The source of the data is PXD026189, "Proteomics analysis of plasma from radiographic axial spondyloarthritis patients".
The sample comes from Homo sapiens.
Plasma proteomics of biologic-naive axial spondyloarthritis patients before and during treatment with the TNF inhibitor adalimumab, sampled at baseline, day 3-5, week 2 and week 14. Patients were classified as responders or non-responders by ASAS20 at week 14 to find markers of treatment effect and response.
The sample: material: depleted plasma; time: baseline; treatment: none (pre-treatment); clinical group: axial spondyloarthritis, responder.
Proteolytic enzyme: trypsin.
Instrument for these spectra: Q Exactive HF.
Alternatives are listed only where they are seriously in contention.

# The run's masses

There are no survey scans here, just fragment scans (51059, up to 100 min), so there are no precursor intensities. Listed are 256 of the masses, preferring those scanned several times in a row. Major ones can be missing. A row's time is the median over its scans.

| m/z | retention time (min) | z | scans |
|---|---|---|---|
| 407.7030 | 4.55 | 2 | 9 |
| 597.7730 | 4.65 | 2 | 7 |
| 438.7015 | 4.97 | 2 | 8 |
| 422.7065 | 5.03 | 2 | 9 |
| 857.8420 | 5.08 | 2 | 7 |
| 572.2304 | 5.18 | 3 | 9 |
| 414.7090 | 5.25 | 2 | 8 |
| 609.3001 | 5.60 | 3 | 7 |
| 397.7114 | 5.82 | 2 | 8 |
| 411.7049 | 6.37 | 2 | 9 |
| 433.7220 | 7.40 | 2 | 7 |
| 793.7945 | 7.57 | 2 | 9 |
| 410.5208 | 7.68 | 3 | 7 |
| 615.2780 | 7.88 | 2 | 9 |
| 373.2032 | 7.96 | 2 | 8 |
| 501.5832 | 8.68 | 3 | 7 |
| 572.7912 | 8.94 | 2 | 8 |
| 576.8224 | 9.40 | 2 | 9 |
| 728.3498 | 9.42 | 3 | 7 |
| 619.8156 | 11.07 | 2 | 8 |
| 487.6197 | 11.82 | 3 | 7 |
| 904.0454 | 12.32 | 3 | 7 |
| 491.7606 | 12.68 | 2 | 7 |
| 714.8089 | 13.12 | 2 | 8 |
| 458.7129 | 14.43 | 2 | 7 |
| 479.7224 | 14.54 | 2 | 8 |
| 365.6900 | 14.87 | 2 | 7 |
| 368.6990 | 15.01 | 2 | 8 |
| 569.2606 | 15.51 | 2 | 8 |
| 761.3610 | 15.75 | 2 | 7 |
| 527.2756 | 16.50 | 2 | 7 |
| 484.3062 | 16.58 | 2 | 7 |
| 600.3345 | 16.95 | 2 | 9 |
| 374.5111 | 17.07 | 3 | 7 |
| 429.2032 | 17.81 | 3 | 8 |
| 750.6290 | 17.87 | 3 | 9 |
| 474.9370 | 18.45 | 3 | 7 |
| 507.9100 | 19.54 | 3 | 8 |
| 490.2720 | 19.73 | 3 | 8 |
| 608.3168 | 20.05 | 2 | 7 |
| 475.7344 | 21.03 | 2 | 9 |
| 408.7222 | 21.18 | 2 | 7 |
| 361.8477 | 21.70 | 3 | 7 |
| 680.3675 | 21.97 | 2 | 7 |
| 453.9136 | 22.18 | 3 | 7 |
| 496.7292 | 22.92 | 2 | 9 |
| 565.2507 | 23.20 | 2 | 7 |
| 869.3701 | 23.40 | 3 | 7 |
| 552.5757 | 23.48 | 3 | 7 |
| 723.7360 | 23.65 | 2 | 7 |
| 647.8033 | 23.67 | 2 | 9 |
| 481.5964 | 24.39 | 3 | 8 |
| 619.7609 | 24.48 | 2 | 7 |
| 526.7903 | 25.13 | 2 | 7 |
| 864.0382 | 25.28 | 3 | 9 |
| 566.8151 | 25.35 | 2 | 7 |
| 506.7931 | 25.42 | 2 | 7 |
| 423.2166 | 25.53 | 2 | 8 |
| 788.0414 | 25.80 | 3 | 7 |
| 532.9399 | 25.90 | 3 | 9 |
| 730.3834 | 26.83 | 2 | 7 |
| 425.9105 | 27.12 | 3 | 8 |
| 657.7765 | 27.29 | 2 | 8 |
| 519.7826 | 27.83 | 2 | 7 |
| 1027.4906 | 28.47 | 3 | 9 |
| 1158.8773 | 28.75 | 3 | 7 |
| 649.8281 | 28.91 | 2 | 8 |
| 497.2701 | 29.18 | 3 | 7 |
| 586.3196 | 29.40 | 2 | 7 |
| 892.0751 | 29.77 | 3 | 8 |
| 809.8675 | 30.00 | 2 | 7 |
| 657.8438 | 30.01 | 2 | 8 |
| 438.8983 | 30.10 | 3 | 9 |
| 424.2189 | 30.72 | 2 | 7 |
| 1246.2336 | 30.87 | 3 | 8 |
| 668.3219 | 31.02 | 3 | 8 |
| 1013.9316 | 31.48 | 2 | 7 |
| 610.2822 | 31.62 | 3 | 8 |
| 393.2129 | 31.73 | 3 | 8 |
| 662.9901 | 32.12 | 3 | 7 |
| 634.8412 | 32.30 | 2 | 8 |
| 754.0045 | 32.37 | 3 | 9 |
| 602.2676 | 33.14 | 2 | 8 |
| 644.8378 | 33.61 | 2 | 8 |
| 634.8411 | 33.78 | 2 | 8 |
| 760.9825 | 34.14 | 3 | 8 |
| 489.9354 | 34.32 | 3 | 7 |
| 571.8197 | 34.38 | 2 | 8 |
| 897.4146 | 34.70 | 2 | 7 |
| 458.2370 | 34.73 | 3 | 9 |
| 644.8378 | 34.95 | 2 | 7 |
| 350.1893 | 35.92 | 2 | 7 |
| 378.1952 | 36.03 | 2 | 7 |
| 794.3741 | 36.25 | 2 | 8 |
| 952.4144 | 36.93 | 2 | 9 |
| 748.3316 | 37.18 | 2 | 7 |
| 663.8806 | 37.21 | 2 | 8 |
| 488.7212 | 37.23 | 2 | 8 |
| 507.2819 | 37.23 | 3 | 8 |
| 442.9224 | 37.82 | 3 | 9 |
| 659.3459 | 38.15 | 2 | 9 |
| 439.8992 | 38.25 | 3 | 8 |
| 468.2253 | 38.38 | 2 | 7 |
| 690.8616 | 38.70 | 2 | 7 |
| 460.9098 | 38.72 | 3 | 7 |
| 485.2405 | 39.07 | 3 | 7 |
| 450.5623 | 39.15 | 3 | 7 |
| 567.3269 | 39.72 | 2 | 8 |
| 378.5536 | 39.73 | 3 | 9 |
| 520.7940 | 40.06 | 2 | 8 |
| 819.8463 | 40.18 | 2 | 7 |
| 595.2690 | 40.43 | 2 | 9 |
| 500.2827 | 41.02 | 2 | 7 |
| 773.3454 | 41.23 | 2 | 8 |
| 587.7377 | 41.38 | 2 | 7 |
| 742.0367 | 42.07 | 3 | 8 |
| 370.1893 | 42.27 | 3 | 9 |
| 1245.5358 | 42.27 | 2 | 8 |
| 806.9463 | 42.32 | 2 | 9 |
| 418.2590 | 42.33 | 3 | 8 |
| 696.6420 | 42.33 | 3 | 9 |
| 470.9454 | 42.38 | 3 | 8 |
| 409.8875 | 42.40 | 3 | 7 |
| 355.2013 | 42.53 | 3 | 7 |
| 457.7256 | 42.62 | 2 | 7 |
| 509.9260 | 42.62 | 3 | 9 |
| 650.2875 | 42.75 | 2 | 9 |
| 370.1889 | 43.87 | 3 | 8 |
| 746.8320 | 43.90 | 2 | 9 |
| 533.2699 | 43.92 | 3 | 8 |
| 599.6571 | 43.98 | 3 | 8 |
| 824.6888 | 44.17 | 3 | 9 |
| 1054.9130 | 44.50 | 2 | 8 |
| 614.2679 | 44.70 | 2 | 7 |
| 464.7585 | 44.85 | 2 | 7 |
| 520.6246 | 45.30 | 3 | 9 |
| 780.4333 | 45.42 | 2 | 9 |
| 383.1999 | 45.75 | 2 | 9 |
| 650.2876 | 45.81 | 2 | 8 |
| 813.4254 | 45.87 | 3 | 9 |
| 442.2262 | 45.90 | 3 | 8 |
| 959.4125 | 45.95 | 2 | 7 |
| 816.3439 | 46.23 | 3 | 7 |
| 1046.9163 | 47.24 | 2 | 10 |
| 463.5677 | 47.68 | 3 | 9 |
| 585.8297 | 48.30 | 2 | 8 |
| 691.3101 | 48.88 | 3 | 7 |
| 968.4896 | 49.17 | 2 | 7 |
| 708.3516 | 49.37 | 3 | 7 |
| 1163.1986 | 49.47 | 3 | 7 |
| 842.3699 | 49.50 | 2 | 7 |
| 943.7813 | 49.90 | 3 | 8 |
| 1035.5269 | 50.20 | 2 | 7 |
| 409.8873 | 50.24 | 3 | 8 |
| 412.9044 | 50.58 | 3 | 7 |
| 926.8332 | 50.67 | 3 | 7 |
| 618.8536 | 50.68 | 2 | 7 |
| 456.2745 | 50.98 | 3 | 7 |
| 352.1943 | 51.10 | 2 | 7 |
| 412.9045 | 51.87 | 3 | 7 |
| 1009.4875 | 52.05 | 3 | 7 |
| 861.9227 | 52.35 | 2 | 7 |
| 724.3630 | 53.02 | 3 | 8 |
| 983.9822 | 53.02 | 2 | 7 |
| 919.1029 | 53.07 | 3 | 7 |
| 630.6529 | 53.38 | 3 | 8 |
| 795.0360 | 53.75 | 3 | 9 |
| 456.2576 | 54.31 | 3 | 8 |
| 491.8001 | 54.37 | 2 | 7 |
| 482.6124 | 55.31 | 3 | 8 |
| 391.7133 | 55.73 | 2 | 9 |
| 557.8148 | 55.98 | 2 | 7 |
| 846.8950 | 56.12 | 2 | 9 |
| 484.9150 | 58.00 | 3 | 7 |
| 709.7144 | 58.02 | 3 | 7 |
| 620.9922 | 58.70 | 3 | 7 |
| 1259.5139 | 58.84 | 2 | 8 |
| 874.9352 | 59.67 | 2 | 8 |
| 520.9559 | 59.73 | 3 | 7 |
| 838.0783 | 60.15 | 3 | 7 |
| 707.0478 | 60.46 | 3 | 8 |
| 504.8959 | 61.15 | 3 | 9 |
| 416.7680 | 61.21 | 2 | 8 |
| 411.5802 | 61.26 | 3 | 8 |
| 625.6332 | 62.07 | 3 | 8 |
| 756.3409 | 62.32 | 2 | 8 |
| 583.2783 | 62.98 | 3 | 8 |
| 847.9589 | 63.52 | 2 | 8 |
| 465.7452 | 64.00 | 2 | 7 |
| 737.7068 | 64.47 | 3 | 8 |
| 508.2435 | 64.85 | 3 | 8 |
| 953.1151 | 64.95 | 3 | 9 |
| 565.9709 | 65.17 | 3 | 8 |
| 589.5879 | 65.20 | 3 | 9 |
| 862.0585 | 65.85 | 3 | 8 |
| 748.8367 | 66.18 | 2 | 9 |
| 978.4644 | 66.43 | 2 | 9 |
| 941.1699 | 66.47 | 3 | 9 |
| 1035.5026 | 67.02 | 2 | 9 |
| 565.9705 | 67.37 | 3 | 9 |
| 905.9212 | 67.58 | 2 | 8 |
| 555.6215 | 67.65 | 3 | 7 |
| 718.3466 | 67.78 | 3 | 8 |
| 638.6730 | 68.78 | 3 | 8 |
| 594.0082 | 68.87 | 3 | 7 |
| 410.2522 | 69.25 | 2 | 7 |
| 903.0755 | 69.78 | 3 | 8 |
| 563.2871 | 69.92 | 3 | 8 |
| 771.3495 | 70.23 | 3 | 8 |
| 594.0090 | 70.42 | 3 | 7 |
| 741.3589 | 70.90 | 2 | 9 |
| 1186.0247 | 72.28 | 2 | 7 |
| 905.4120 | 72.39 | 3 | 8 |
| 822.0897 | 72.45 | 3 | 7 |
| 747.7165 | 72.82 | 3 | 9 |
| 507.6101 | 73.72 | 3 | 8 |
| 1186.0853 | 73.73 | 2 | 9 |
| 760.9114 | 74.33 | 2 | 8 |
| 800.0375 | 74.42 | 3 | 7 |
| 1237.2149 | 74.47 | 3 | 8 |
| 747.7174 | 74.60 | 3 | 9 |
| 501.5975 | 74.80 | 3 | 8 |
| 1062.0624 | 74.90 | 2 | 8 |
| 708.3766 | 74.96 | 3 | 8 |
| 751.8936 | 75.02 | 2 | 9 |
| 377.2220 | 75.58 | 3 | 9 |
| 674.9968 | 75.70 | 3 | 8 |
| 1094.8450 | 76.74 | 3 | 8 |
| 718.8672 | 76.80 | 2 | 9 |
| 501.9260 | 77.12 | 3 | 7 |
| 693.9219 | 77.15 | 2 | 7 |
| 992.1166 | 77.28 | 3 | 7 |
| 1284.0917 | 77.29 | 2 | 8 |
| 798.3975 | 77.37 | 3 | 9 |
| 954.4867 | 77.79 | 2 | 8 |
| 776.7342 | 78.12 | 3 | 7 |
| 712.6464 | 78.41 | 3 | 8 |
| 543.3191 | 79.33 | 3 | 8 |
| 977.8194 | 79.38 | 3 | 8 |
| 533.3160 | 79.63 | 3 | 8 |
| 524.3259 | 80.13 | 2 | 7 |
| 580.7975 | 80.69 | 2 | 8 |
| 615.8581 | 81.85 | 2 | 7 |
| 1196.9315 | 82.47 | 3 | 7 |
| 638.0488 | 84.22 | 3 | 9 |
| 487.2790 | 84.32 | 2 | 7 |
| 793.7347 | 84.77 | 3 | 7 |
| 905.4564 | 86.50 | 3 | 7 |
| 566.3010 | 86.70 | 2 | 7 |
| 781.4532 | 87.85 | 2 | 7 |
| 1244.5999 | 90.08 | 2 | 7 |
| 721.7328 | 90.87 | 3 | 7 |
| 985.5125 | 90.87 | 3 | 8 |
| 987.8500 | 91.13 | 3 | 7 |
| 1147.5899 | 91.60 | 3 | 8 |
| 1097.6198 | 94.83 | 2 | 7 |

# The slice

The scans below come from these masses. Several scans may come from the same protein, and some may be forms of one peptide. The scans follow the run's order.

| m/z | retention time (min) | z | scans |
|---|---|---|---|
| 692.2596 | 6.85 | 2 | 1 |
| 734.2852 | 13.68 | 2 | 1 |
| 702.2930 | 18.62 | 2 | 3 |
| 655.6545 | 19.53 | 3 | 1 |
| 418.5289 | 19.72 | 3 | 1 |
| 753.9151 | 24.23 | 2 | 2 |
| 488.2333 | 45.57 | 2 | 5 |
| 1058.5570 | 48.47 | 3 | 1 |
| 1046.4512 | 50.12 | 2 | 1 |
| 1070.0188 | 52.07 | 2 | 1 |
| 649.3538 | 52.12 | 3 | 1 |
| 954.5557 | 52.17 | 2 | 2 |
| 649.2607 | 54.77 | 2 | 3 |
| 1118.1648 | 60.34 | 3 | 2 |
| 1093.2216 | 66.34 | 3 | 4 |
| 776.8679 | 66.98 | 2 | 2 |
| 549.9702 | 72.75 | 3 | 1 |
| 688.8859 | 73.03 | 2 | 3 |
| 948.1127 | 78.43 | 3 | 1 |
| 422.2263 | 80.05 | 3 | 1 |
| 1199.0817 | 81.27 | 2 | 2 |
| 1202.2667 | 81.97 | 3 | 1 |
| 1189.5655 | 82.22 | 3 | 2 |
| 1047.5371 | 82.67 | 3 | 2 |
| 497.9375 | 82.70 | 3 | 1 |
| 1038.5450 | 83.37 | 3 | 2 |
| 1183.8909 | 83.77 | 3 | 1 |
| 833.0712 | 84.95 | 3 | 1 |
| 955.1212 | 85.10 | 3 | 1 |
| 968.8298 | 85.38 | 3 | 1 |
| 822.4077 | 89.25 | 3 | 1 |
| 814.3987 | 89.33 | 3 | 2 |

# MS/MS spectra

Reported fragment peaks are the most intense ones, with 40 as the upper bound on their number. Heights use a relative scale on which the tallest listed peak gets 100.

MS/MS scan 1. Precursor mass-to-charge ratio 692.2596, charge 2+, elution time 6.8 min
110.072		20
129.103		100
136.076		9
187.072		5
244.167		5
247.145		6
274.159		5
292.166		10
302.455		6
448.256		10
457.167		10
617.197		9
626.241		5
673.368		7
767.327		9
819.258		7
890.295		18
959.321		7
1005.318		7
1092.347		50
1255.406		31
Top hit: KYSDASDC[Carbamidomethyl]HGED
Estimated probability: 0.99
Source protein: Alpha-2-macroglobulin (A2M, P01023)
Assigned peaks:
H immonium	110.072
Y immonium	136.076
int(DA)	187.072
b2-H2O	274.159
b2	292.166
y4	457.167
y5	617.197
b7	767.327
y7	819.258
y8	890.295
y9	1005.318
y10	1092.347
y11	1255.406

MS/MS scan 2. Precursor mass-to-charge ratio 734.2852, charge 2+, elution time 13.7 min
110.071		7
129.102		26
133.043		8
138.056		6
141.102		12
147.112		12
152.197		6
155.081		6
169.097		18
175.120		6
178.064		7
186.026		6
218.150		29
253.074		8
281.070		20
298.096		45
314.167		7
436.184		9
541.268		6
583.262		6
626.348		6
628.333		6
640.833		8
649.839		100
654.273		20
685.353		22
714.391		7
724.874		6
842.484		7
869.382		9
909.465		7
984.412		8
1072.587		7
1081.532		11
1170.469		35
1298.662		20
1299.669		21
Top hit: C[Carbamidomethyl]HGEDSQAFC[Carbamidomethyl]EK
Estimated probability: 0.99
Source protein: Alpha-2-macroglobulin (A2M, P01023)
Assigned peaks:
H immonium	110.071
y1-H2O	129.102
a1	133.043
y1	147.112
b2	298.096
y3	436.184
y4	583.262
y11(2+)	654.273
y7	869.382
y8	984.412
y10	1170.469

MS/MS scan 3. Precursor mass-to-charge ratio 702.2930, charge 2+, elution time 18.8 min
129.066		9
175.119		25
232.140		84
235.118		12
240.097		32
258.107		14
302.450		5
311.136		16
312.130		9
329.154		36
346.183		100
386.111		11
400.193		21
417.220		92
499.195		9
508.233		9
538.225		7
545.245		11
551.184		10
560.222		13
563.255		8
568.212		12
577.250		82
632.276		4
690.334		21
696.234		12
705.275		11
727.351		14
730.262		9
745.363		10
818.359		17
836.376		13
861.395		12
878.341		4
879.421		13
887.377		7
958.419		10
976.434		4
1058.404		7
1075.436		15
Top hit: EQAPHC[Trioxidation]IC[Carbamidomethyl]ANGR
Estimated probability: 0.90
Source protein: Alpha-2-macroglobulin (A2M, P01023)
Assigned peaks:
y1	175.119
y2	232.140
int(PH)	235.118
b2-H2O	240.097
b2	258.107
b3-H2O	311.136
y3-NH3	329.154
y3	346.183
int(PHC[Trioxidation])	386.111
y4-NH3	400.193
y4	417.220
int(PHC[Trioxidation]I)	499.195
y9(2+)	538.225
b5-H2O	545.245
y5-NH3	560.222
b5	563.255
y5	577.250
y6	690.334
b6-H2O	696.234
int(PHC[Trioxidation]IC[Carbamidomethyl]A)	730.262
b9	1058.404
y9	1075.436

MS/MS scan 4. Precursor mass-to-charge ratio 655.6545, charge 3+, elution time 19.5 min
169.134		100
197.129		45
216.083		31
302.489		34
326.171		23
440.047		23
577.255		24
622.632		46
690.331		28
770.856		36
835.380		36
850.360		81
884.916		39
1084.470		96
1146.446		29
Top hit: VPVEKEQAPHC[Carbamidomethyl]IC[Carbamidomethyl]ANGR
Estimated probability: 0.90
Source protein: Alpha-2-macroglobulin (A2M, P01023)
Assigned peaks:
a2	169.134
b2	197.129
int(PVE)	326.171
y5	577.255
y16(3+)	622.632
y6	690.331
y13(2+)	770.856
y14(2+)	835.380
y7	850.360
y15(2+)	884.916
y9	1084.470

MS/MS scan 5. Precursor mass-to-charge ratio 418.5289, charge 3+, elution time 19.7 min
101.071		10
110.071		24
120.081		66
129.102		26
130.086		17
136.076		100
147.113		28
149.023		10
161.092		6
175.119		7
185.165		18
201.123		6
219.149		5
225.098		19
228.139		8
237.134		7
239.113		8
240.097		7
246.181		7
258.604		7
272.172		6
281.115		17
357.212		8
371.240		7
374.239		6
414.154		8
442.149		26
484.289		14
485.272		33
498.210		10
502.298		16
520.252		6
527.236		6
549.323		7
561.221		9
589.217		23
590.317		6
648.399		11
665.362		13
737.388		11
Top hit: SHGC[Carbamidomethyl]FYQQVK
Estimated probability: 0.99
Source protein: Alpha-2-macroglobulin (A2M, P01023)
Assigned peaks:
Q immonium	101.071
H immonium	110.071
F immonium	120.081
y1-H2O	129.102
y1-NH3	130.086
Y immonium	136.076
y1	147.113
b2	225.098
y2	246.181
y3-NH3	357.212
y3	374.239
a4	414.154
b4	442.149
y4-H2O	484.289
y4-NH3	485.272
y4	502.298
a5	561.221
b5	589.217
y5	665.362

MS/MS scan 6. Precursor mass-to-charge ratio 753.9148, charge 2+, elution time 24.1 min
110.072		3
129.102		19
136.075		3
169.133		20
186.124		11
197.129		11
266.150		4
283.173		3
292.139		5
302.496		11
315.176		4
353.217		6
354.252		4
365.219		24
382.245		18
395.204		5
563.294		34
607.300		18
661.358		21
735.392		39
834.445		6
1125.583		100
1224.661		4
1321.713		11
Top hit: GKPVPGHVTVSIC[Carbamidomethyl]R
Estimated probability: 0.90
Source protein: Alpha-2-macroglobulin (A2M, P01023)
Assigned peaks:
H immonium	110.072
int(PV-CO)	169.133
b2	186.124
int(PV)	197.129
b3-NH3	266.150
b3	283.173
int(PGH)	292.139
a4	354.252
b4-NH3	365.219
b4	382.245
int(GHVT)	395.204
y10(2+)	563.294
y12(2+)	661.358
y6	735.392
y7	834.445
y10	1125.583
y11	1224.661
y12	1321.713

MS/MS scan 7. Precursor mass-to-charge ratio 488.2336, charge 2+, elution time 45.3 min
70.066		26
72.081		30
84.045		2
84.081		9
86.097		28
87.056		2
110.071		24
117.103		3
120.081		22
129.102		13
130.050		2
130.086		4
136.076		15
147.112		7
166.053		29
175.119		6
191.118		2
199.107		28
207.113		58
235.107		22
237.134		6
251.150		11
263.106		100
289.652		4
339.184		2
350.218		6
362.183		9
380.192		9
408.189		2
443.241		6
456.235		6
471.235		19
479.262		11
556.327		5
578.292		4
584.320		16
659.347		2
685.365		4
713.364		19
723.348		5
Top hit: SFVHLEPM[Oxidation]
Estimated probability: 0.98
Source protein: Alpha-2-macroglobulin (A2M, P01023)
Assigned peaks:
P immonium	70.066
V immonium	72.081
E-H2O immonium	84.045
L/I immonium	86.097
H immonium	110.071
F immonium	120.081
y1	166.053
y2-CH4SO	199.107
a2	207.113
b2	235.107
int(VH)	237.134
int(HL)	251.150
y2	263.106
int(VHL)	350.218
y6-H2O(2+)	362.183
int(HLE)	380.192
a4	443.241
precursor-CH4SO(2+)	456.235
b4	471.235
int(VHLE)	479.262
a5	556.327
y5-CH4SO	578.292
b5	584.320
a6	685.365
b6	713.364
y6-H2O	723.348

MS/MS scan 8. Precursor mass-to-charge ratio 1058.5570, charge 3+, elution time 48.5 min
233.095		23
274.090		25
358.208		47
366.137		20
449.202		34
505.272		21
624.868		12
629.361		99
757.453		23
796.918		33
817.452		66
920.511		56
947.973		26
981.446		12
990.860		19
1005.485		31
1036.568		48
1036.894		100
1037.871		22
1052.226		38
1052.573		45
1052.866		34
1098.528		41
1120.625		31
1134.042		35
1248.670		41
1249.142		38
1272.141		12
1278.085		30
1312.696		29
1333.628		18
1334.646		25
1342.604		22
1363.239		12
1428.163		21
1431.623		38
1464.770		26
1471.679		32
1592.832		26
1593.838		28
Top hit: TTVM[Oxidation]VKN[Deamidated]EDSLVFVQTDKSIYKPGQTVK picked at isotope +1
Estimated probability: 0.80
Alternatives: TTVM[Oxidation]VKNEDSLVFVQTDKSIYKPGQTVK picked at isotope +2, 0.05
Source protein: Alpha-2-macroglobulin (A2M, P01023)
Assigned peaks (best match):
b4	449.202
y11(2+)	624.868
y6	629.361
y7	757.453
y8	920.511
precursor-H2O(3+)	1052.226
y10	1120.625
y22(2+)	1249.142
b12	1334.646

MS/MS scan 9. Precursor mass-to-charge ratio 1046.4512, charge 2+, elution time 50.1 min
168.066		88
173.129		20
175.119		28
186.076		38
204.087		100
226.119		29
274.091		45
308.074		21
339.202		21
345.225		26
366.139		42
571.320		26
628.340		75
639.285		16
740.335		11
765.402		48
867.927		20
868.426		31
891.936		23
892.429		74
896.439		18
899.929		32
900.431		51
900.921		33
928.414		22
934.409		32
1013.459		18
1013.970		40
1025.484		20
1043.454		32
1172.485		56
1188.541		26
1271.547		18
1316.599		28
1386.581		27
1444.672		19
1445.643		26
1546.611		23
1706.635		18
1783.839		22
Top hit: M[Oxidation]C[Carbamidomethyl]PQLQ[Deamidated]QYEMHGPEGLR picked at isotope +1
Estimated probability: 0.65
Alternatives: M[Oxidation]C[Carbamidomethyl]PQ[Deamidated]LQQYEMHGPEGLR picked at isotope +1, 0.25
Source protein: Alpha-2-macroglobulin (A2M, P01023)
Assigned peaks (best match):
y1	175.119
b2	308.074
int(PQL)	339.202
y3	345.225
y5	571.320
y6	628.340
y7	765.402
y15(2+)	892.429
y8	896.439
y9	1025.484
y10	1188.541
y11	1316.599
y12	1445.643
y15	1783.839

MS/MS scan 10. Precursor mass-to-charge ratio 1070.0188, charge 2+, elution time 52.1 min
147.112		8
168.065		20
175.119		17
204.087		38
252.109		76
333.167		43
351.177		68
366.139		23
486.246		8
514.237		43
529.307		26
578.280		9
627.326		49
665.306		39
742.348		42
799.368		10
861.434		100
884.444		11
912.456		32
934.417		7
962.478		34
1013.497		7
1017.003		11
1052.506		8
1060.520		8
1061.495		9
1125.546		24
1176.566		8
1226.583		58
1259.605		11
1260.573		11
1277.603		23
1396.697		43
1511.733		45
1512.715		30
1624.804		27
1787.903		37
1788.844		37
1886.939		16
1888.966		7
Top hit: HNVYIN[Deamidated]GITYTPVSSTNEK picked at isotope +1
Estimated probability: 0.90
Source protein: Alpha-2-macroglobulin (A2M, P01023)
Assigned peaks:
y1	147.112
b2	252.109
b3-H2O	333.167
b3	351.177
a4	486.246
b4	514.237
y5	578.280
b5	627.326
y6	665.306
b6	742.348
b7	799.368
y8	861.434
b8	912.456
y9	962.478
b9	1013.497
precursor-H2O(2+)	1060.520
y10	1125.546
b10	1176.566
y11	1226.583
b11-H2O	1259.605
b11-NH3	1260.573
b11	1277.603
y13	1396.697
y14	1511.733
y15	1624.804
y16	1787.903
y17	1886.939

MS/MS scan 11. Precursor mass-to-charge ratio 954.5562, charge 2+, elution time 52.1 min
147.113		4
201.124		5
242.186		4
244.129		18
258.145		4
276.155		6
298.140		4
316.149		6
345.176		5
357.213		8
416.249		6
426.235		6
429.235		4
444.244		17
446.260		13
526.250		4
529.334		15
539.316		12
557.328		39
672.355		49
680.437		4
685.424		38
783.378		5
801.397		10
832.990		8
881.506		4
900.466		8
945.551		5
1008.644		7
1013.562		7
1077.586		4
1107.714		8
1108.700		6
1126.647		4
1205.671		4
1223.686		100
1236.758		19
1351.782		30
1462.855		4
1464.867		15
Top hit: KDTVIKPLLVEPEGLEK
Estimated probability: 0.99
Source protein: Alpha-2-macroglobulin (A2M, P01023)
Assigned peaks:
y1	147.113
int(TV)	201.124
int(IK)	242.186
b2	244.129
y2-H2O	258.145
y2	276.155
int(DTV-H2O)	298.140
int(DTV)	316.149
b3	345.176
a4	416.249
b4-H2O	426.235
y4-NH3	429.235
b4	444.244
y4	446.260
int(PEGLE)	526.250
a5	529.334
b5-H2O	539.316
b5	557.328
y6	672.355
b6	685.424
y7	801.397
y15(2+)	832.990
b16(2+)	881.506
y8	900.466
precursor-H2O(2+)	945.551
b9	1008.644
b10	1107.714
y11-H2O	1205.671
y11	1223.686
b11	1236.758
y12	1351.782
b13	1462.855
y13	1464.867

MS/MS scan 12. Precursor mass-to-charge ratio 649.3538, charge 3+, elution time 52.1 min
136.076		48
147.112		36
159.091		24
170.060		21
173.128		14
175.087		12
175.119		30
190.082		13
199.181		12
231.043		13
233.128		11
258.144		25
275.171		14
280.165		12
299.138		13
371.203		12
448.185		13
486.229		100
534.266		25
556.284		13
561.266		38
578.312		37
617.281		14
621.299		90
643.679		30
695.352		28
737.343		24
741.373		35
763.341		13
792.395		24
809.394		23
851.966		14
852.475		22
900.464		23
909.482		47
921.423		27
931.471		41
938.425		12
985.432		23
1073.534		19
Top hit: KDTVIKPLLVEPEGLEK + a calcium ion in place of two protons (+37.947 Da) (site open)
Estimated probability: 0.25
Source protein: Alpha-2-macroglobulin (A2M, P01023), if the peptide is right
Assigned peaks:
y1	147.112
y2-H2O	258.144
precursor-NH3(3+)	643.679
y15(2+)	851.966
y15(2+)+i	852.475
b16(2+)	900.464
y16(2+)	909.482
y8	938.425

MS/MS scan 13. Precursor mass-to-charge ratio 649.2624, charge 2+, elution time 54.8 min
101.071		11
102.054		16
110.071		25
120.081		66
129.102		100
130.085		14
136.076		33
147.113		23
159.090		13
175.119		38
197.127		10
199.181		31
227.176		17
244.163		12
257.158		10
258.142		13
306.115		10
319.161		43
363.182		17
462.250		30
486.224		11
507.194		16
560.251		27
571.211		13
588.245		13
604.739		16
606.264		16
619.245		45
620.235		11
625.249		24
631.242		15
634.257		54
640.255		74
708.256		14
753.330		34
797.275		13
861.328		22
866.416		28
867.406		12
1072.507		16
Top hit: VGFYESDVMGR with a calcium ion in place of two protons (+37.947 Da) (unlocalised)
Estimated probability: 0.25
Source protein: Alpha-2-macroglobulin (A2M, P01023), if the peptide is right
Assigned peaks:
F immonium	120.081
a2	129.102
Y immonium	136.076
y1	175.119
y3	363.182
y4	462.250
y5-NH3	560.251
y9(2+)	571.211
precursor-H2O(2+)	640.255

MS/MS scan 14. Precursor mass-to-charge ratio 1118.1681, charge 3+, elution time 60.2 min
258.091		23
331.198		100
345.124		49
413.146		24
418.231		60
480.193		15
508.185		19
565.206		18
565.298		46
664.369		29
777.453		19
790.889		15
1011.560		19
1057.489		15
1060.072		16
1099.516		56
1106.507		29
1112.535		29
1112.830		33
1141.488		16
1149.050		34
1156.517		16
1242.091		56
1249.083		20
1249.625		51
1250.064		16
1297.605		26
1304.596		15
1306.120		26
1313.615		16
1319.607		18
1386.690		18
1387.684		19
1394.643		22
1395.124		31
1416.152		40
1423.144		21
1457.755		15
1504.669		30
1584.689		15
Top hit: SPC[Carbamidomethyl]YGYQWVSE[Methyl]EHEEAHHTAYLVFSPSK
Estimated probability: 0.15
Alternatives: SPC[Carbamidomethyl]YGYQWVSEE[Methyl]HEEAHHTAYLVFSPSK, 0.15; SPC[Carbamidomethyl]YGYQWVSEEHE[Methyl]EAHHTAYLVFSPSK, 0.15; SPC[Carbamidomethyl]YGYQWVSEEHEE[Methyl]AHHTAYLVFSPSK, 0.15
Source protein: Alpha-2-macroglobulin (A2M, P01023), if the peptide is right
Assigned peaks (best match):
int(PC[Carbamidomethyl])	258.091
y3	331.198
b3	345.124
y4	418.231
a4	480.193
b4	508.185
b5	565.206
y5	565.298
y6	664.369
y7	777.453
y9	1011.560
y19(2+)	1106.507
b9	1141.488
y21(2+)	1249.083
y22-NH3(2+)	1304.596
y12	1386.690
y12+i	1387.684
y23(2+)	1394.643
y24(2+)	1423.144
y13	1457.755
y25(2+)	1504.669
y26(2+)	1584.689

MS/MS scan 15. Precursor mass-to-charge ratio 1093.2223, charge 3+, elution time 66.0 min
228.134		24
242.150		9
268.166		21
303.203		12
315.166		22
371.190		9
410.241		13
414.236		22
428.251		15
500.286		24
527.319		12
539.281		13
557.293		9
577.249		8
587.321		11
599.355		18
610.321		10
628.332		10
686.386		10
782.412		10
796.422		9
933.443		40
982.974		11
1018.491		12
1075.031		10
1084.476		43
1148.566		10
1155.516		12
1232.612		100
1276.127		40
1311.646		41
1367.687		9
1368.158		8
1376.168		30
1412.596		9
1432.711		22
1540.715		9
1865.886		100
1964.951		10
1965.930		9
Top hit: VSVQLEASPAFLAVPVEKEQAPHC[Carbamidomethyl]IC[Carbamidomethyl]ANGR
Estimated probability: 0.99
Source protein: Alpha-2-macroglobulin (A2M, P01023)
Assigned peaks:
int(VQ)	228.134
int(QL)	242.150
b3-H2O	268.166
int(SVQ)	315.166
int(QLE)	371.190
b4	414.236
int(SVQL)	428.251
int(PAFLA)	500.286
b5	527.319
y5	577.249
int(PAFLAV)	599.355
b8-H2O	796.422
y16(2+)	933.443
y17(2+)	982.974
y18(2+)	1018.491
y19(2+)	1075.031
y9	1084.476
y20(2+)	1148.566
y10	1155.516
y22(2+)	1232.612
y23(2+)	1276.127
y24(2+)	1311.646
y25(2+)	1376.168
y12	1412.596
y26(2+)	1432.711
y13	1540.715
y16	1865.886
y17	1964.951

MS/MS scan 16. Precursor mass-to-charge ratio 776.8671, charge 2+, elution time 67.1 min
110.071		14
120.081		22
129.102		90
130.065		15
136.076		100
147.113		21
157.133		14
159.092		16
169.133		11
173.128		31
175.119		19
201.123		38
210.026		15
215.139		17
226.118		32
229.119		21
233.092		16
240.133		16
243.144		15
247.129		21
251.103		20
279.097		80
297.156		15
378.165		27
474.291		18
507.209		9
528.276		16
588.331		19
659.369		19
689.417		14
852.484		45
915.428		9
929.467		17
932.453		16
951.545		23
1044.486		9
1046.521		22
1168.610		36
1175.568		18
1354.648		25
Top hit: YDVENC[Carbamidomethyl]LANKVDL
Estimated probability: 0.99
Source protein: Alpha-2-macroglobulin (A2M, P01023)
Assigned peaks:
Y immonium	136.076
y2-H2O	229.119
y2	247.129
a2	251.103
b2	279.097
b3	378.165
y4	474.291
b4	507.209
y5	588.331
y6	659.369
y9	1046.521
y10	1175.568

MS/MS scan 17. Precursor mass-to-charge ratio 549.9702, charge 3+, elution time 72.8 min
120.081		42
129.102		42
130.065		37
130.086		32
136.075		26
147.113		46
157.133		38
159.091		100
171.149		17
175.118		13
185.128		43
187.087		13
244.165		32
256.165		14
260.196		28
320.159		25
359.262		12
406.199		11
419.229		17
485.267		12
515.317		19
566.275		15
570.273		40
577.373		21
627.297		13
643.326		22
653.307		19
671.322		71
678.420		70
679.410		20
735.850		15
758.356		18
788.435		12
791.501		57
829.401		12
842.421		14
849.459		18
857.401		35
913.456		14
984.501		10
Top hit: RNQGNTWLTAFVLK
Estimated probability: 0.99
Source protein: Alpha-2-macroglobulin (A2M, P01023) (or a close relative)
Assigned peaks:
F immonium	120.081
y1-H2O	129.102
y1-NH3	130.086
y1	147.113
W immonium	159.091
y2	260.196
int(TAF)	320.159
y3	359.262
int(TAFV)	419.229
b5	570.273
y5	577.373
a6	643.326
b6-H2O	653.307
b6	671.322
y6	678.420
y7	791.501
a7	829.401
b7	857.401

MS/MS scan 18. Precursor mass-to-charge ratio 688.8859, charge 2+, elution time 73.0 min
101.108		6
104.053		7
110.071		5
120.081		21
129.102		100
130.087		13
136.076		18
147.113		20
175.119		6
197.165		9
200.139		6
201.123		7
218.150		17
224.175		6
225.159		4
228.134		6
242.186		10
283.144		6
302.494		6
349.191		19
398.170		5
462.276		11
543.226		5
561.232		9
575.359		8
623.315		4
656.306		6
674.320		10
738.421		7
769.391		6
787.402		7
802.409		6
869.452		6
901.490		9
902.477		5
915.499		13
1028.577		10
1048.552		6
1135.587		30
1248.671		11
Top hit: KLSFYYLIMAK
Estimated probability: 0.99
Source protein: Alpha-2-macroglobulin (A2M, P01023)
Assigned peaks:
a1	101.108
M immonium	104.053
F immonium	120.081
y1-H2O	129.102
y1-NH3	130.087
Y immonium	136.076
y1	147.113
y2-H2O	200.139
y2-NH3	201.123
y2	218.150
b2-H2O	224.175
b2-NH3	225.159
b2	242.186
y3	349.191
int(SFY)	398.170
y4	462.276
int(SFYY)	561.232
y5	575.359
y6	738.421
b6	802.409
y7	901.490
b7	915.499
b8	1028.577
y8	1048.552
y9	1135.587
y10	1248.671

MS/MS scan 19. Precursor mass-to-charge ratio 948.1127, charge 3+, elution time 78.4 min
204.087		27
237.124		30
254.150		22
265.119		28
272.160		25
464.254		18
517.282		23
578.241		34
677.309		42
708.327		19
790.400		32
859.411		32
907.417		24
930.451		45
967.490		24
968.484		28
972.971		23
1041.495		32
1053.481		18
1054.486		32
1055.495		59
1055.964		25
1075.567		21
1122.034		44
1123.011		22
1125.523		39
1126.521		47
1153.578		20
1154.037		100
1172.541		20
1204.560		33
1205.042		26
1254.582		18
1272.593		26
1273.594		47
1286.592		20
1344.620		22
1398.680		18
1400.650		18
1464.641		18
Top hit: GITYTPVSSTNEKDMYSFLEDM[Oxidation]GLK
Estimated probability: 0.90
Source protein: Alpha-2-macroglobulin (A2M, P01023)
Assigned peaks:
b3-H2O	254.150
b3	272.160
y4	464.254
y6	708.327
y8	968.484
y9	1055.495
y18(2+)	1055.964
y20-CH4SO(2+)	1122.034
y20(2+)	1154.037
y21(2+)	1204.560
y12-CH4SO	1400.650
y12	1464.641

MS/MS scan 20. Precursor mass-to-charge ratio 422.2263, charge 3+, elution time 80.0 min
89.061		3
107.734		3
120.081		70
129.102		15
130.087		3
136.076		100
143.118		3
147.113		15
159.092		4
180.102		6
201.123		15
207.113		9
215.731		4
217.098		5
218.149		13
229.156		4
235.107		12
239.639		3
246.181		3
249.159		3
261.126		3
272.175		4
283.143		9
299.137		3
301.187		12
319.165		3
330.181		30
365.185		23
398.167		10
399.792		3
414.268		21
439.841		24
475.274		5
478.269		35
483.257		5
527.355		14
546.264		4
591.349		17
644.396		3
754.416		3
Top hit: LSFYYLIM[Oxidation]AK
Estimated probability: 0.99
Source protein: Alpha-2-macroglobulin (A2M, P01023)
Assigned peaks:
F immonium	120.081
y1-H2O	129.102
y1-NH3	130.087
Y immonium	136.076
y1	147.113
b2	201.123
int(SF-CO)	207.113
int(SF-H2O)	217.098
y2	218.149
int(SF)	235.107
y4(2+)	239.639
int(IM[Oxidation])	261.126
y3-CH4SO	301.187
b3-H2O	330.181
y3	365.185
y4-CH4SO	414.268
y4	478.269
y5-CH4SO	527.355
y5	591.349
y6	754.416

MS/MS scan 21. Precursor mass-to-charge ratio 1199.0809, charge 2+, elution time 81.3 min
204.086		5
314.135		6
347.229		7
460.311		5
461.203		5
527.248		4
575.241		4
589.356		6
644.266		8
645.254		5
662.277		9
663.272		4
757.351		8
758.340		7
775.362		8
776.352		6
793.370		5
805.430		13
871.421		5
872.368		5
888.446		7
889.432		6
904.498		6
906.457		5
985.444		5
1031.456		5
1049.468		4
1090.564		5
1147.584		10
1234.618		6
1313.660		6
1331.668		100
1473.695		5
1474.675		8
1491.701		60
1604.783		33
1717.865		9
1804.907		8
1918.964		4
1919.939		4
Top hit: ETTFNSLLC[Carbamidomethyl]PSGGEVSEELSLK
Estimated probability: 0.99
Source protein: Alpha-2-macroglobulin (A2M, P01023)
Assigned peaks:
b3-H2O	314.135
y3	347.229
y4	460.311
b4-H2O	461.203
int(PSGGEV)	527.248
b5-H2O	575.241
y5	589.356
b6-H2O	662.277
b7-H2O	775.362
b7-NH3	776.352
b7	793.370
y7	805.430
b8-H2O	888.446
b8-NH3	889.432
y8	904.498
b8	906.457
b9-NH3	1049.468
y10	1090.564
y11	1147.584
y12	1234.618
y13-H2O	1313.660
y13	1331.668
y14-H2O	1473.695
y14-NH3	1474.675
y14	1491.701
y15	1604.783
y16	1717.865
y17	1804.907

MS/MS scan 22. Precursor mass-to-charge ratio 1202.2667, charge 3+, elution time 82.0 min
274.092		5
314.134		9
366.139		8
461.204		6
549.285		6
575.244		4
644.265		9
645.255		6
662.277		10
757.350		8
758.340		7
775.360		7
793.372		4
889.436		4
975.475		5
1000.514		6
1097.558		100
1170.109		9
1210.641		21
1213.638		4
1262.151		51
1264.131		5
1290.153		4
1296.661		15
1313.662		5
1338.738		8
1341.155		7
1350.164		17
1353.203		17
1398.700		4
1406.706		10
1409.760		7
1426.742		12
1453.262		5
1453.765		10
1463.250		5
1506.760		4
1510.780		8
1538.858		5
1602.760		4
Top hit: ETTFNSLLC[Carbamidomethyl]P[Oxidation]SGGEVSEELSLKLPPNVVEESAR
Estimated probability: 0.35
Source protein: Alpha-2-macroglobulin (A2M, P01023), if the peptide is right
Assigned peaks:
b3-H2O	314.134
b4-H2O	461.204
y10(2+)	549.285
b5-H2O	575.244
b6-H2O	662.277
b7-H2O	775.360
b7	793.372
b8-NH3	889.436
y9	1000.514
y10	1097.558
y22(2+)	1170.109
y11	1210.641
y12	1338.738
y25-H2O(2+)	1341.155
y25(2+)	1350.164
y26(2+)	1406.706
y27(2+)	1463.250
y28(2+)	1506.760
y14	1538.858

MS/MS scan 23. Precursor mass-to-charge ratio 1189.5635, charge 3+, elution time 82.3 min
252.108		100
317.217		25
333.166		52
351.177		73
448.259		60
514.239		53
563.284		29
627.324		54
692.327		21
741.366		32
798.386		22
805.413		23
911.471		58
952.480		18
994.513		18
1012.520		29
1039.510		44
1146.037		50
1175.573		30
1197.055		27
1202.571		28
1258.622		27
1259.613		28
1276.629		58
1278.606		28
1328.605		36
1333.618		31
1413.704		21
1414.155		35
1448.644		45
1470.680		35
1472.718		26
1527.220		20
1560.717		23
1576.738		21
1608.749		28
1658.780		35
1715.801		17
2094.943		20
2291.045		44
Top hit: HNVYINGITYTPVSSTNEKDMYSFLEDMGLK
Estimated probability: 0.99
Source protein: Alpha-2-macroglobulin (A2M, P01023)
Assigned peaks:
b2	252.108
y3	317.217
b3-H2O	333.166
b3	351.177
y4	448.259
b4	514.239
y5	563.284
b5	627.324
y6	692.327
b6	741.366
b7	798.386
y7	805.413
b8	911.471
y8	952.480
b9-H2O	994.513
b9	1012.520
y9	1039.510
y20(2+)	1146.037
b10	1175.573
y10	1202.571
b11-H2O	1258.622
b11-NH3	1259.613
b11	1276.629
y23(2+)	1328.605
y11	1333.618
y12	1448.644
y26(2+)	1470.680
y27(2+)	1527.220
y13	1576.738
y28(2+)	1608.749
y18	2094.943
y20	2291.045

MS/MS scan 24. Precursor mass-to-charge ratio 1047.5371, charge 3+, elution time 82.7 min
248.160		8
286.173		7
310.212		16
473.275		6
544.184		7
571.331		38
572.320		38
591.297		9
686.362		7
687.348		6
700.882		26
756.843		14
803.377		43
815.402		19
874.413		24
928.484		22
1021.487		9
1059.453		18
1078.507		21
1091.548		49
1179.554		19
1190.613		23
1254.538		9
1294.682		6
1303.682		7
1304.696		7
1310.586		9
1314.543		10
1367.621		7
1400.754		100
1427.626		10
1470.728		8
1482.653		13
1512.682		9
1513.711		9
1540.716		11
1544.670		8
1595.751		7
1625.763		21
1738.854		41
Top hit: VVSMDENFHPLNELIPLVYIQ[Deamidated]DPKGNR picked at isotope +2
Estimated probability: 0.55
Alternatives: VVSMDENFHPLNELIPLVYIQDPKGN[Deamidated]R picked at isotope +2, 0.35
Source protein: Alpha-2-macroglobulin (A2M, P01023)
Assigned peaks (best match):
b3	286.173
int(PLV)	310.212
int(PLVY)	473.275
y5	571.331
y6	686.362
y12(2+)	700.882
b13(2+)	756.843
y7	815.402
y8	928.484
b9	1059.453
y9	1091.548
y10	1190.613
y11	1303.682
y11+i	1304.696
y12	1400.754
y25(2+)	1470.728
b13	1512.682
b14	1625.763
b15	1738.854

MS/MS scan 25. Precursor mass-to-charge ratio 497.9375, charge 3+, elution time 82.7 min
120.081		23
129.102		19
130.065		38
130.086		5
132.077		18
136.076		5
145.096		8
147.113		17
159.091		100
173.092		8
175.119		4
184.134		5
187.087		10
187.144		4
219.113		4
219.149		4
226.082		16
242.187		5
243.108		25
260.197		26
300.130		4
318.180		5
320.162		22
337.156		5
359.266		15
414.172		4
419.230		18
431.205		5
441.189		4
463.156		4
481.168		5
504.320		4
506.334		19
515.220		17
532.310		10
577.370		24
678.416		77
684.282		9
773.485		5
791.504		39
Relative to scan 17, this peptide measures about 156.10 Da lighter. The peaks in common include scan 17's y1, y2, y3, y5, y6 and y7. Moved by the same mass: scan 17's b5 to 414.172 (b4 here), b6 to 515.220 (b5 here).
Top hit: NQGNTWLTAFVLK
Estimated probability: 0.99
Source protein: Alpha-2-macroglobulin (A2M, P01023) (or a close relative)
Assigned peaks:
F immonium	120.081
y1-H2O	129.102
y1-NH3	130.086
int(TA-CO)	145.096
y1	147.113
W immonium	159.091
int(TA)	173.092
int(AF)	219.113
b2-NH3	226.082
y2-H2O	242.187
b2	243.108
y2	260.197
b3	300.130
int(AFV)	318.180
int(TAF)	320.162
y3	359.266
b4	414.172
int(TAFV)	419.230
y4	506.334
b5	515.220
y5	577.370
y6	678.416
y7-H2O	773.485
y7	791.504

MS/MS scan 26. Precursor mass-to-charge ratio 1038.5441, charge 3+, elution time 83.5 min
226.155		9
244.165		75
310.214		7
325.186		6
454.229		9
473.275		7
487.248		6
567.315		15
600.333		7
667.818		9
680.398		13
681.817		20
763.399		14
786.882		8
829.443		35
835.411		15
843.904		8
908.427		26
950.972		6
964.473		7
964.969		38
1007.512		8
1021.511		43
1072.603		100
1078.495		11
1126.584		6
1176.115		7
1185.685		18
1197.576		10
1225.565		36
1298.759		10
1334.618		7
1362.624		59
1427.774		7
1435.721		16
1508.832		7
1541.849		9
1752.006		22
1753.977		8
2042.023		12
Top hit: FRVVSMDENFHPLNELIPLVYIQDPK
Estimated probability: 0.99
Source protein: Alpha-2-macroglobulin (A2M, P01023)
Assigned peaks:
y2-H2O	226.155
y2	244.165
int(PLV)	310.214
int(PLN)	325.186
int(PLNE)	454.229
int(PLVY)	473.275
y4	487.248
int(PLNEL)	567.315
y5	600.333
int(PLNELI)	680.398
b11(2+)	681.817
y6	763.399
b13(2+)	786.882
b7	835.411
b14(2+)	843.904
b15(2+)	908.427
b16(2+)	964.969
b17(2+)	1021.511
y9	1072.603
b9	1078.495
b19(2+)	1126.584
b20(2+)	1176.115
y10	1185.685
a10	1197.576
b10	1225.565
y11	1298.759
b11	1362.624
b24(2+)	1435.721
y13	1541.849
y15	1752.006
b17	2042.023

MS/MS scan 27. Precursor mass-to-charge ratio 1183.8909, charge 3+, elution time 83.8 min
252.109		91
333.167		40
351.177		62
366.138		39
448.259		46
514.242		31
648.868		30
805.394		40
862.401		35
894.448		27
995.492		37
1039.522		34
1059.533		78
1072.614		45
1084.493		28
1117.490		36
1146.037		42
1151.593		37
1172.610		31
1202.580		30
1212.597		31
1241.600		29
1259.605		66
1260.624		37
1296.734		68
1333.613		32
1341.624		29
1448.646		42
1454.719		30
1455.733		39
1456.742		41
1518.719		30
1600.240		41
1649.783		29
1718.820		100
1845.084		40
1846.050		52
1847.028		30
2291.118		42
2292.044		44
Top hit: HNVYIN[Ammonia-loss]GITYTPVSSTNEKDMYSFLEDMGLK
Estimated probability: 0.35
Source protein: Alpha-2-macroglobulin (A2M, P01023), if the peptide is right
Assigned peaks:
b2	252.109
b3-H2O	333.167
b3	351.177
y4	448.259
b4	514.242
b8	894.448
b9	995.492
y9	1039.522
y20(2+)	1146.037
y10	1202.580
b11-H2O	1241.600
b11	1259.605
y11	1333.613
y12	1448.646
b13	1455.733
b13+i	1456.742
y27(2+)	1518.719
y28(2+)	1600.240
y29(2+)	1649.783

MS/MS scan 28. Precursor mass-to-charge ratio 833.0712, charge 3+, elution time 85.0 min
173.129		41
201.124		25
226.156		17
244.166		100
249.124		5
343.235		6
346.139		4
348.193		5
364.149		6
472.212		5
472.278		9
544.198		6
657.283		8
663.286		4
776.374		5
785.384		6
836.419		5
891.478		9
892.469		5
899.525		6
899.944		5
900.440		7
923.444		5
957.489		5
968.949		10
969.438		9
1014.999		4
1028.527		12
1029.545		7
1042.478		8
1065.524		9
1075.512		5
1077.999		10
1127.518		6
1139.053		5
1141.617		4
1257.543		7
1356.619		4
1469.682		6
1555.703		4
Top hit: SLFTDLEAENDVLHC[Carbamidomethyl]VAFAVPK + a sodium ion in place of a proton (+21.982 Da) (site open)
Estimated probability: 0.40
Source protein: Alpha-2-macroglobulin (A2M, P01023), if the peptide is right
Assigned peaks:
a2	173.129
b2	201.124
y2-H2O	226.156
y2	244.166
int(FT)	249.124
y3	343.235
int(FTD-H2O)	346.139
b3	348.193
int(FTD)	364.149
y8	891.478
b17(2+)	968.949
y9	1028.527
b18(2+)	1042.478
y19(2+)	1075.512
b19(2+)	1077.999
b20(2+)	1127.518
y10	1141.617
b11	1257.543
b12	1356.619
b13	1469.682

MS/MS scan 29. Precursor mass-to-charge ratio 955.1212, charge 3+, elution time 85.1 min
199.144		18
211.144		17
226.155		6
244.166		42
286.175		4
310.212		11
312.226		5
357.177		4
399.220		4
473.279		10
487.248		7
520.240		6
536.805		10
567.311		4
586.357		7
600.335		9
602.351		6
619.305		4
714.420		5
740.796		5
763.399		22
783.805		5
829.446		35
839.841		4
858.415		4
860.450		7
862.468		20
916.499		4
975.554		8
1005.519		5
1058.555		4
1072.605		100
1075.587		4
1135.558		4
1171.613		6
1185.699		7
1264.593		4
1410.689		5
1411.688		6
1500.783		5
Relative to scan 26, the neutral mass is about 250.27 Da lighter. The peaks in common include scan 26's y2, y4, y5, y6, y9 and y10. Shifted by that mass, divided by the ion's charge: that scan's b16(2+) to 839.841 (b14(2+) here).
Top hit: VVSMDENFHPLNELIPLVYIQDPK with an iron(III) ion in place of three protons (+52.911 Da) (unlocalised)
Estimated probability: 0.90
Source protein: Alpha-2-macroglobulin (A2M, P01023)
Assigned peaks:
b2	199.144
int(PL)	211.144
y2-H2O	226.155
y2	244.166
b3	286.175
int(PLV)	310.212
int(LNE)	357.177
int(PLVY)	473.279
y4	487.248
int(YIQD)	520.240
y9(2+)	536.805
int(PLNEL)	567.311
int(PLVYI)	586.357
y5	600.335
int(PLVYIQ)	714.420
y6	763.399
b14(2+)	839.841
y7	862.468
y8	975.554
y9	1072.605
y18(2+)	1075.587
y10	1185.699

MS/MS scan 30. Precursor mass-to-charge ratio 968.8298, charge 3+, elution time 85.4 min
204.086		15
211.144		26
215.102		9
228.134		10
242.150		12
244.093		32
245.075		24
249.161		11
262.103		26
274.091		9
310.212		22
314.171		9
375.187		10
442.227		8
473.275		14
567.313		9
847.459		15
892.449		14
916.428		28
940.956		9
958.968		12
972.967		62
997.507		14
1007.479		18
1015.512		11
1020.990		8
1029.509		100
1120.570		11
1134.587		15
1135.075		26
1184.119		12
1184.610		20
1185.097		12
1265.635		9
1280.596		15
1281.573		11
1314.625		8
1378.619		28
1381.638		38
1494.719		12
Top hit: FRVVSM[Oxidation]DENFHPLNELIPLVYIQD
Estimated probability: 0.85
Source protein: Alpha-2-macroglobulin (A2M, P01023)
Assigned peaks:
int(PL)	211.144
int(LN)	228.134
int(IQ)	242.150
y2-H2O	244.093
y2-NH3	245.075
y2	262.103
int(PLV)	310.212
y3	375.187
int(PLVY)	473.275
int(PLNEL)	567.313
y7	847.459
b15(2+)	916.428
b16(2+)	972.967
b17-NH3(2+)	1020.990
b17(2+)	1029.509
b19(2+)	1134.587
b20(2+)	1184.119
b21(2+)	1265.635
b11-CH4SO	1314.625
b11	1378.619

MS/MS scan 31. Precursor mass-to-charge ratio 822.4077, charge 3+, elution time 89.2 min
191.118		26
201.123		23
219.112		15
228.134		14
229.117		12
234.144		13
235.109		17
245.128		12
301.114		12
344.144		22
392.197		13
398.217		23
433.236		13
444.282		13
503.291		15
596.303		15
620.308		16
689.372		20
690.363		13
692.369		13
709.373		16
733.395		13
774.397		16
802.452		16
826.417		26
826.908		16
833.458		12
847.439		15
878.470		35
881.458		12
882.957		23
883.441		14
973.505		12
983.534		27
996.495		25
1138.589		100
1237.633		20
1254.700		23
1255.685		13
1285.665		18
Top hit: AFQPFFVELTM[Oxidation]PYSVIRGEAF
Estimated probability: 0.55
Source protein: Alpha-2-macroglobulin (A2M, P01023), if the peptide is right
Assigned peaks:
a2	191.118
b2	219.112
int(PFF)	392.197
int(PFFVE)	620.308
y6	692.369
int(PFFVEL)	733.395
y8	878.470
y10	1138.589

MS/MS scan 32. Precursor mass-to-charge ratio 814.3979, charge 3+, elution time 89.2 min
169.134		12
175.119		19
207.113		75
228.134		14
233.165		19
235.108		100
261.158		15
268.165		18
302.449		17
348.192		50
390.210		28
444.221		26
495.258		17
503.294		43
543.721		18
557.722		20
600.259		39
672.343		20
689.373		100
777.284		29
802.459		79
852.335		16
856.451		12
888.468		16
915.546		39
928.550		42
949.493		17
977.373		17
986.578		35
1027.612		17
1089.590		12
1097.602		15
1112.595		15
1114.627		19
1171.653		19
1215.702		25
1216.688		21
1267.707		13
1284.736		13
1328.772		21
Top hit: AYIFIDEAHITQALIWLSQR with an iron(III) ion in place of three protons (+52.911 Da); the site is not settled
Estimated probability: 0.90
Source protein: Alpha-2-macroglobulin (A2M, P01023)
Assigned peaks:
y1	175.119
a2	207.113
int(IF-CO)	233.165
b2	235.108
int(IF)	261.158
b3	348.192
y3	390.210
b4	495.258
y4	503.294
y5-NH3	672.343
y5	689.373
y6	802.459
y7	915.546
y8	986.578
y9-NH3	1097.602
y9	1114.627
y11	1328.772

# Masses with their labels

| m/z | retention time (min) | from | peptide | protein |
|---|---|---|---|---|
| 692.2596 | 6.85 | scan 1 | KYSDASDC[Carbamidomethyl]HGED | A2M |
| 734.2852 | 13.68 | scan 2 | C[Carbamidomethyl]HGEDSQAFC[Carbamidomethyl]EK | A2M |
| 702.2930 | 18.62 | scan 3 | EQAPHC[Trioxidation]IC[Carbamidomethyl]ANGR | A2M |
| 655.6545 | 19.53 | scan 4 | VPVEKEQAPHC[Carbamidomethyl]IC[Carbamidomethyl]ANGR | A2M |
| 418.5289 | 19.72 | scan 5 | SHGC[Carbamidomethyl]FYQQVK | A2M |
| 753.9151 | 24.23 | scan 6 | GKPVPGHVTVSIC[Carbamidomethyl]R | A2M |
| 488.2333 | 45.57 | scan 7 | SFVHLEPM[Oxidation] | A2M |
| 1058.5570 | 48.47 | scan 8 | TTVM[Oxidation]VKN[Deamidated]EDSLVFVQTDKSIYKPGQTVK picked at isotope +1 (uncertain) | A2M |
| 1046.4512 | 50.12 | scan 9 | M[Oxidation]C[Carbamidomethyl]PQLQ[Deamidated]QYEMHGPEGLR picked at isotope +1 (uncertain) | A2M |
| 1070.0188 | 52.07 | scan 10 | HNVYIN[Deamidated]GITYTPVSSTNEK picked at isotope +1 | A2M |
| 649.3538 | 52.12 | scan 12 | KDTVIKPLLVEPEGLEK + a calcium ion in place of two protons (+37.947 Da) (site open) (only a guess) | A2M, if the peptide is right |
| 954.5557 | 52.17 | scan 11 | KDTVIKPLLVEPEGLEK | A2M |
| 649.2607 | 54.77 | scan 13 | VGFYESDVMGR plus a calcium ion in place of two protons (+37.947 Da), site not determined (only a guess) | A2M, if the peptide is right |
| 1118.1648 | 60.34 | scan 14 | SPC[Carbamidomethyl]YGYQWVSE[Methyl]EHEEAHHTAYLVFSPSK (only a guess) | A2M, if the peptide is right |
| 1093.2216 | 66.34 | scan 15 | VSVQLEASPAFLAVPVEKEQAPHC[Carbamidomethyl]IC[Carbamidomethyl]ANGR | A2M |
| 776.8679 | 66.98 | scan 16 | YDVENC[Carbamidomethyl]LANKVDL | A2M |
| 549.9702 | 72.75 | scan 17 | RNQGNTWLTAFVLK | A2M (or a close relative) |
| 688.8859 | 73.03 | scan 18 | KLSFYYLIMAK | A2M |
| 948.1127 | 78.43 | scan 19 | GITYTPVSSTNEKDMYSFLEDM[Oxidation]GLK | A2M |
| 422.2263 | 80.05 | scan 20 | LSFYYLIM[Oxidation]AK | A2M |
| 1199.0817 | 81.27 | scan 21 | ETTFNSLLC[Carbamidomethyl]PSGGEVSEELSLK | A2M |
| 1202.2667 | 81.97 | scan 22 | ETTFNSLLC[Carbamidomethyl]P[Oxidation]SGGEVSEELSLKLPPNVVEESAR (only a guess) | A2M, if the peptide is right |
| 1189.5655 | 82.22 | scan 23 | HNVYINGITYTPVSSTNEKDMYSFLEDMGLK | A2M |
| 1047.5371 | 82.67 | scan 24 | VVSMDENFHPLNELIPLVYIQ[Deamidated]DPKGNR picked at isotope +2 (uncertain) | A2M |
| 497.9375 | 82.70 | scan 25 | NQGNTWLTAFVLK | A2M (or a close relative) |
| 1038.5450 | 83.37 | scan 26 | FRVVSMDENFHPLNELIPLVYIQDPK | A2M |
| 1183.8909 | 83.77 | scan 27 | HNVYIN[Ammonia-loss]GITYTPVSSTNEKDMYSFLEDMGLK (only a guess) | A2M, if the peptide is right |
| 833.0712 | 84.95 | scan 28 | SLFTDLEAENDVLHC[Carbamidomethyl]VAFAVPK with a sodium ion in place of a proton (+21.982 Da); the site is not settled (only a guess) | A2M, if the peptide is right |
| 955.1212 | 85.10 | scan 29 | VVSMDENFHPLNELIPLVYIQDPK with an iron(III) ion in place of three protons (+52.911 Da); the site is not settled | A2M |
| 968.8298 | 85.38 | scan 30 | FRVVSM[Oxidation]DENFHPLNELIPLVYIQD | A2M |
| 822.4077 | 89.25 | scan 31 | AFQPFFVELTM[Oxidation]PYSVIRGEAF (uncertain) | A2M, if the peptide is right |
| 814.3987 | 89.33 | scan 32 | AYIFIDEAHITQALIWLSQR with an iron(III) ion in place of three protons (+52.911 Da); the site is not settled | A2M |

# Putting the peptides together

- Scans 1, 2, 3, 4, 5, 6, 7, 8, 9, 10, 11, 15, 16, 17, 18, 19, 20, 21, 23, 24, 25, 26, 29, 30 and 32: 25 peptides of Alpha-2-macroglobulin (A2M, P01023). These scans cover residues 118-174, 257-289, 296-305, 457-464, 492-502, 558-570, 646-676, 688-704, 824-853, 896-934, 1034-1047 and 1054-1073 of its 1474 residues. 2 of the peptides could also come from a close relative. Scans 12, 13, 14, 22, 27, 28 and 31 may belong here too.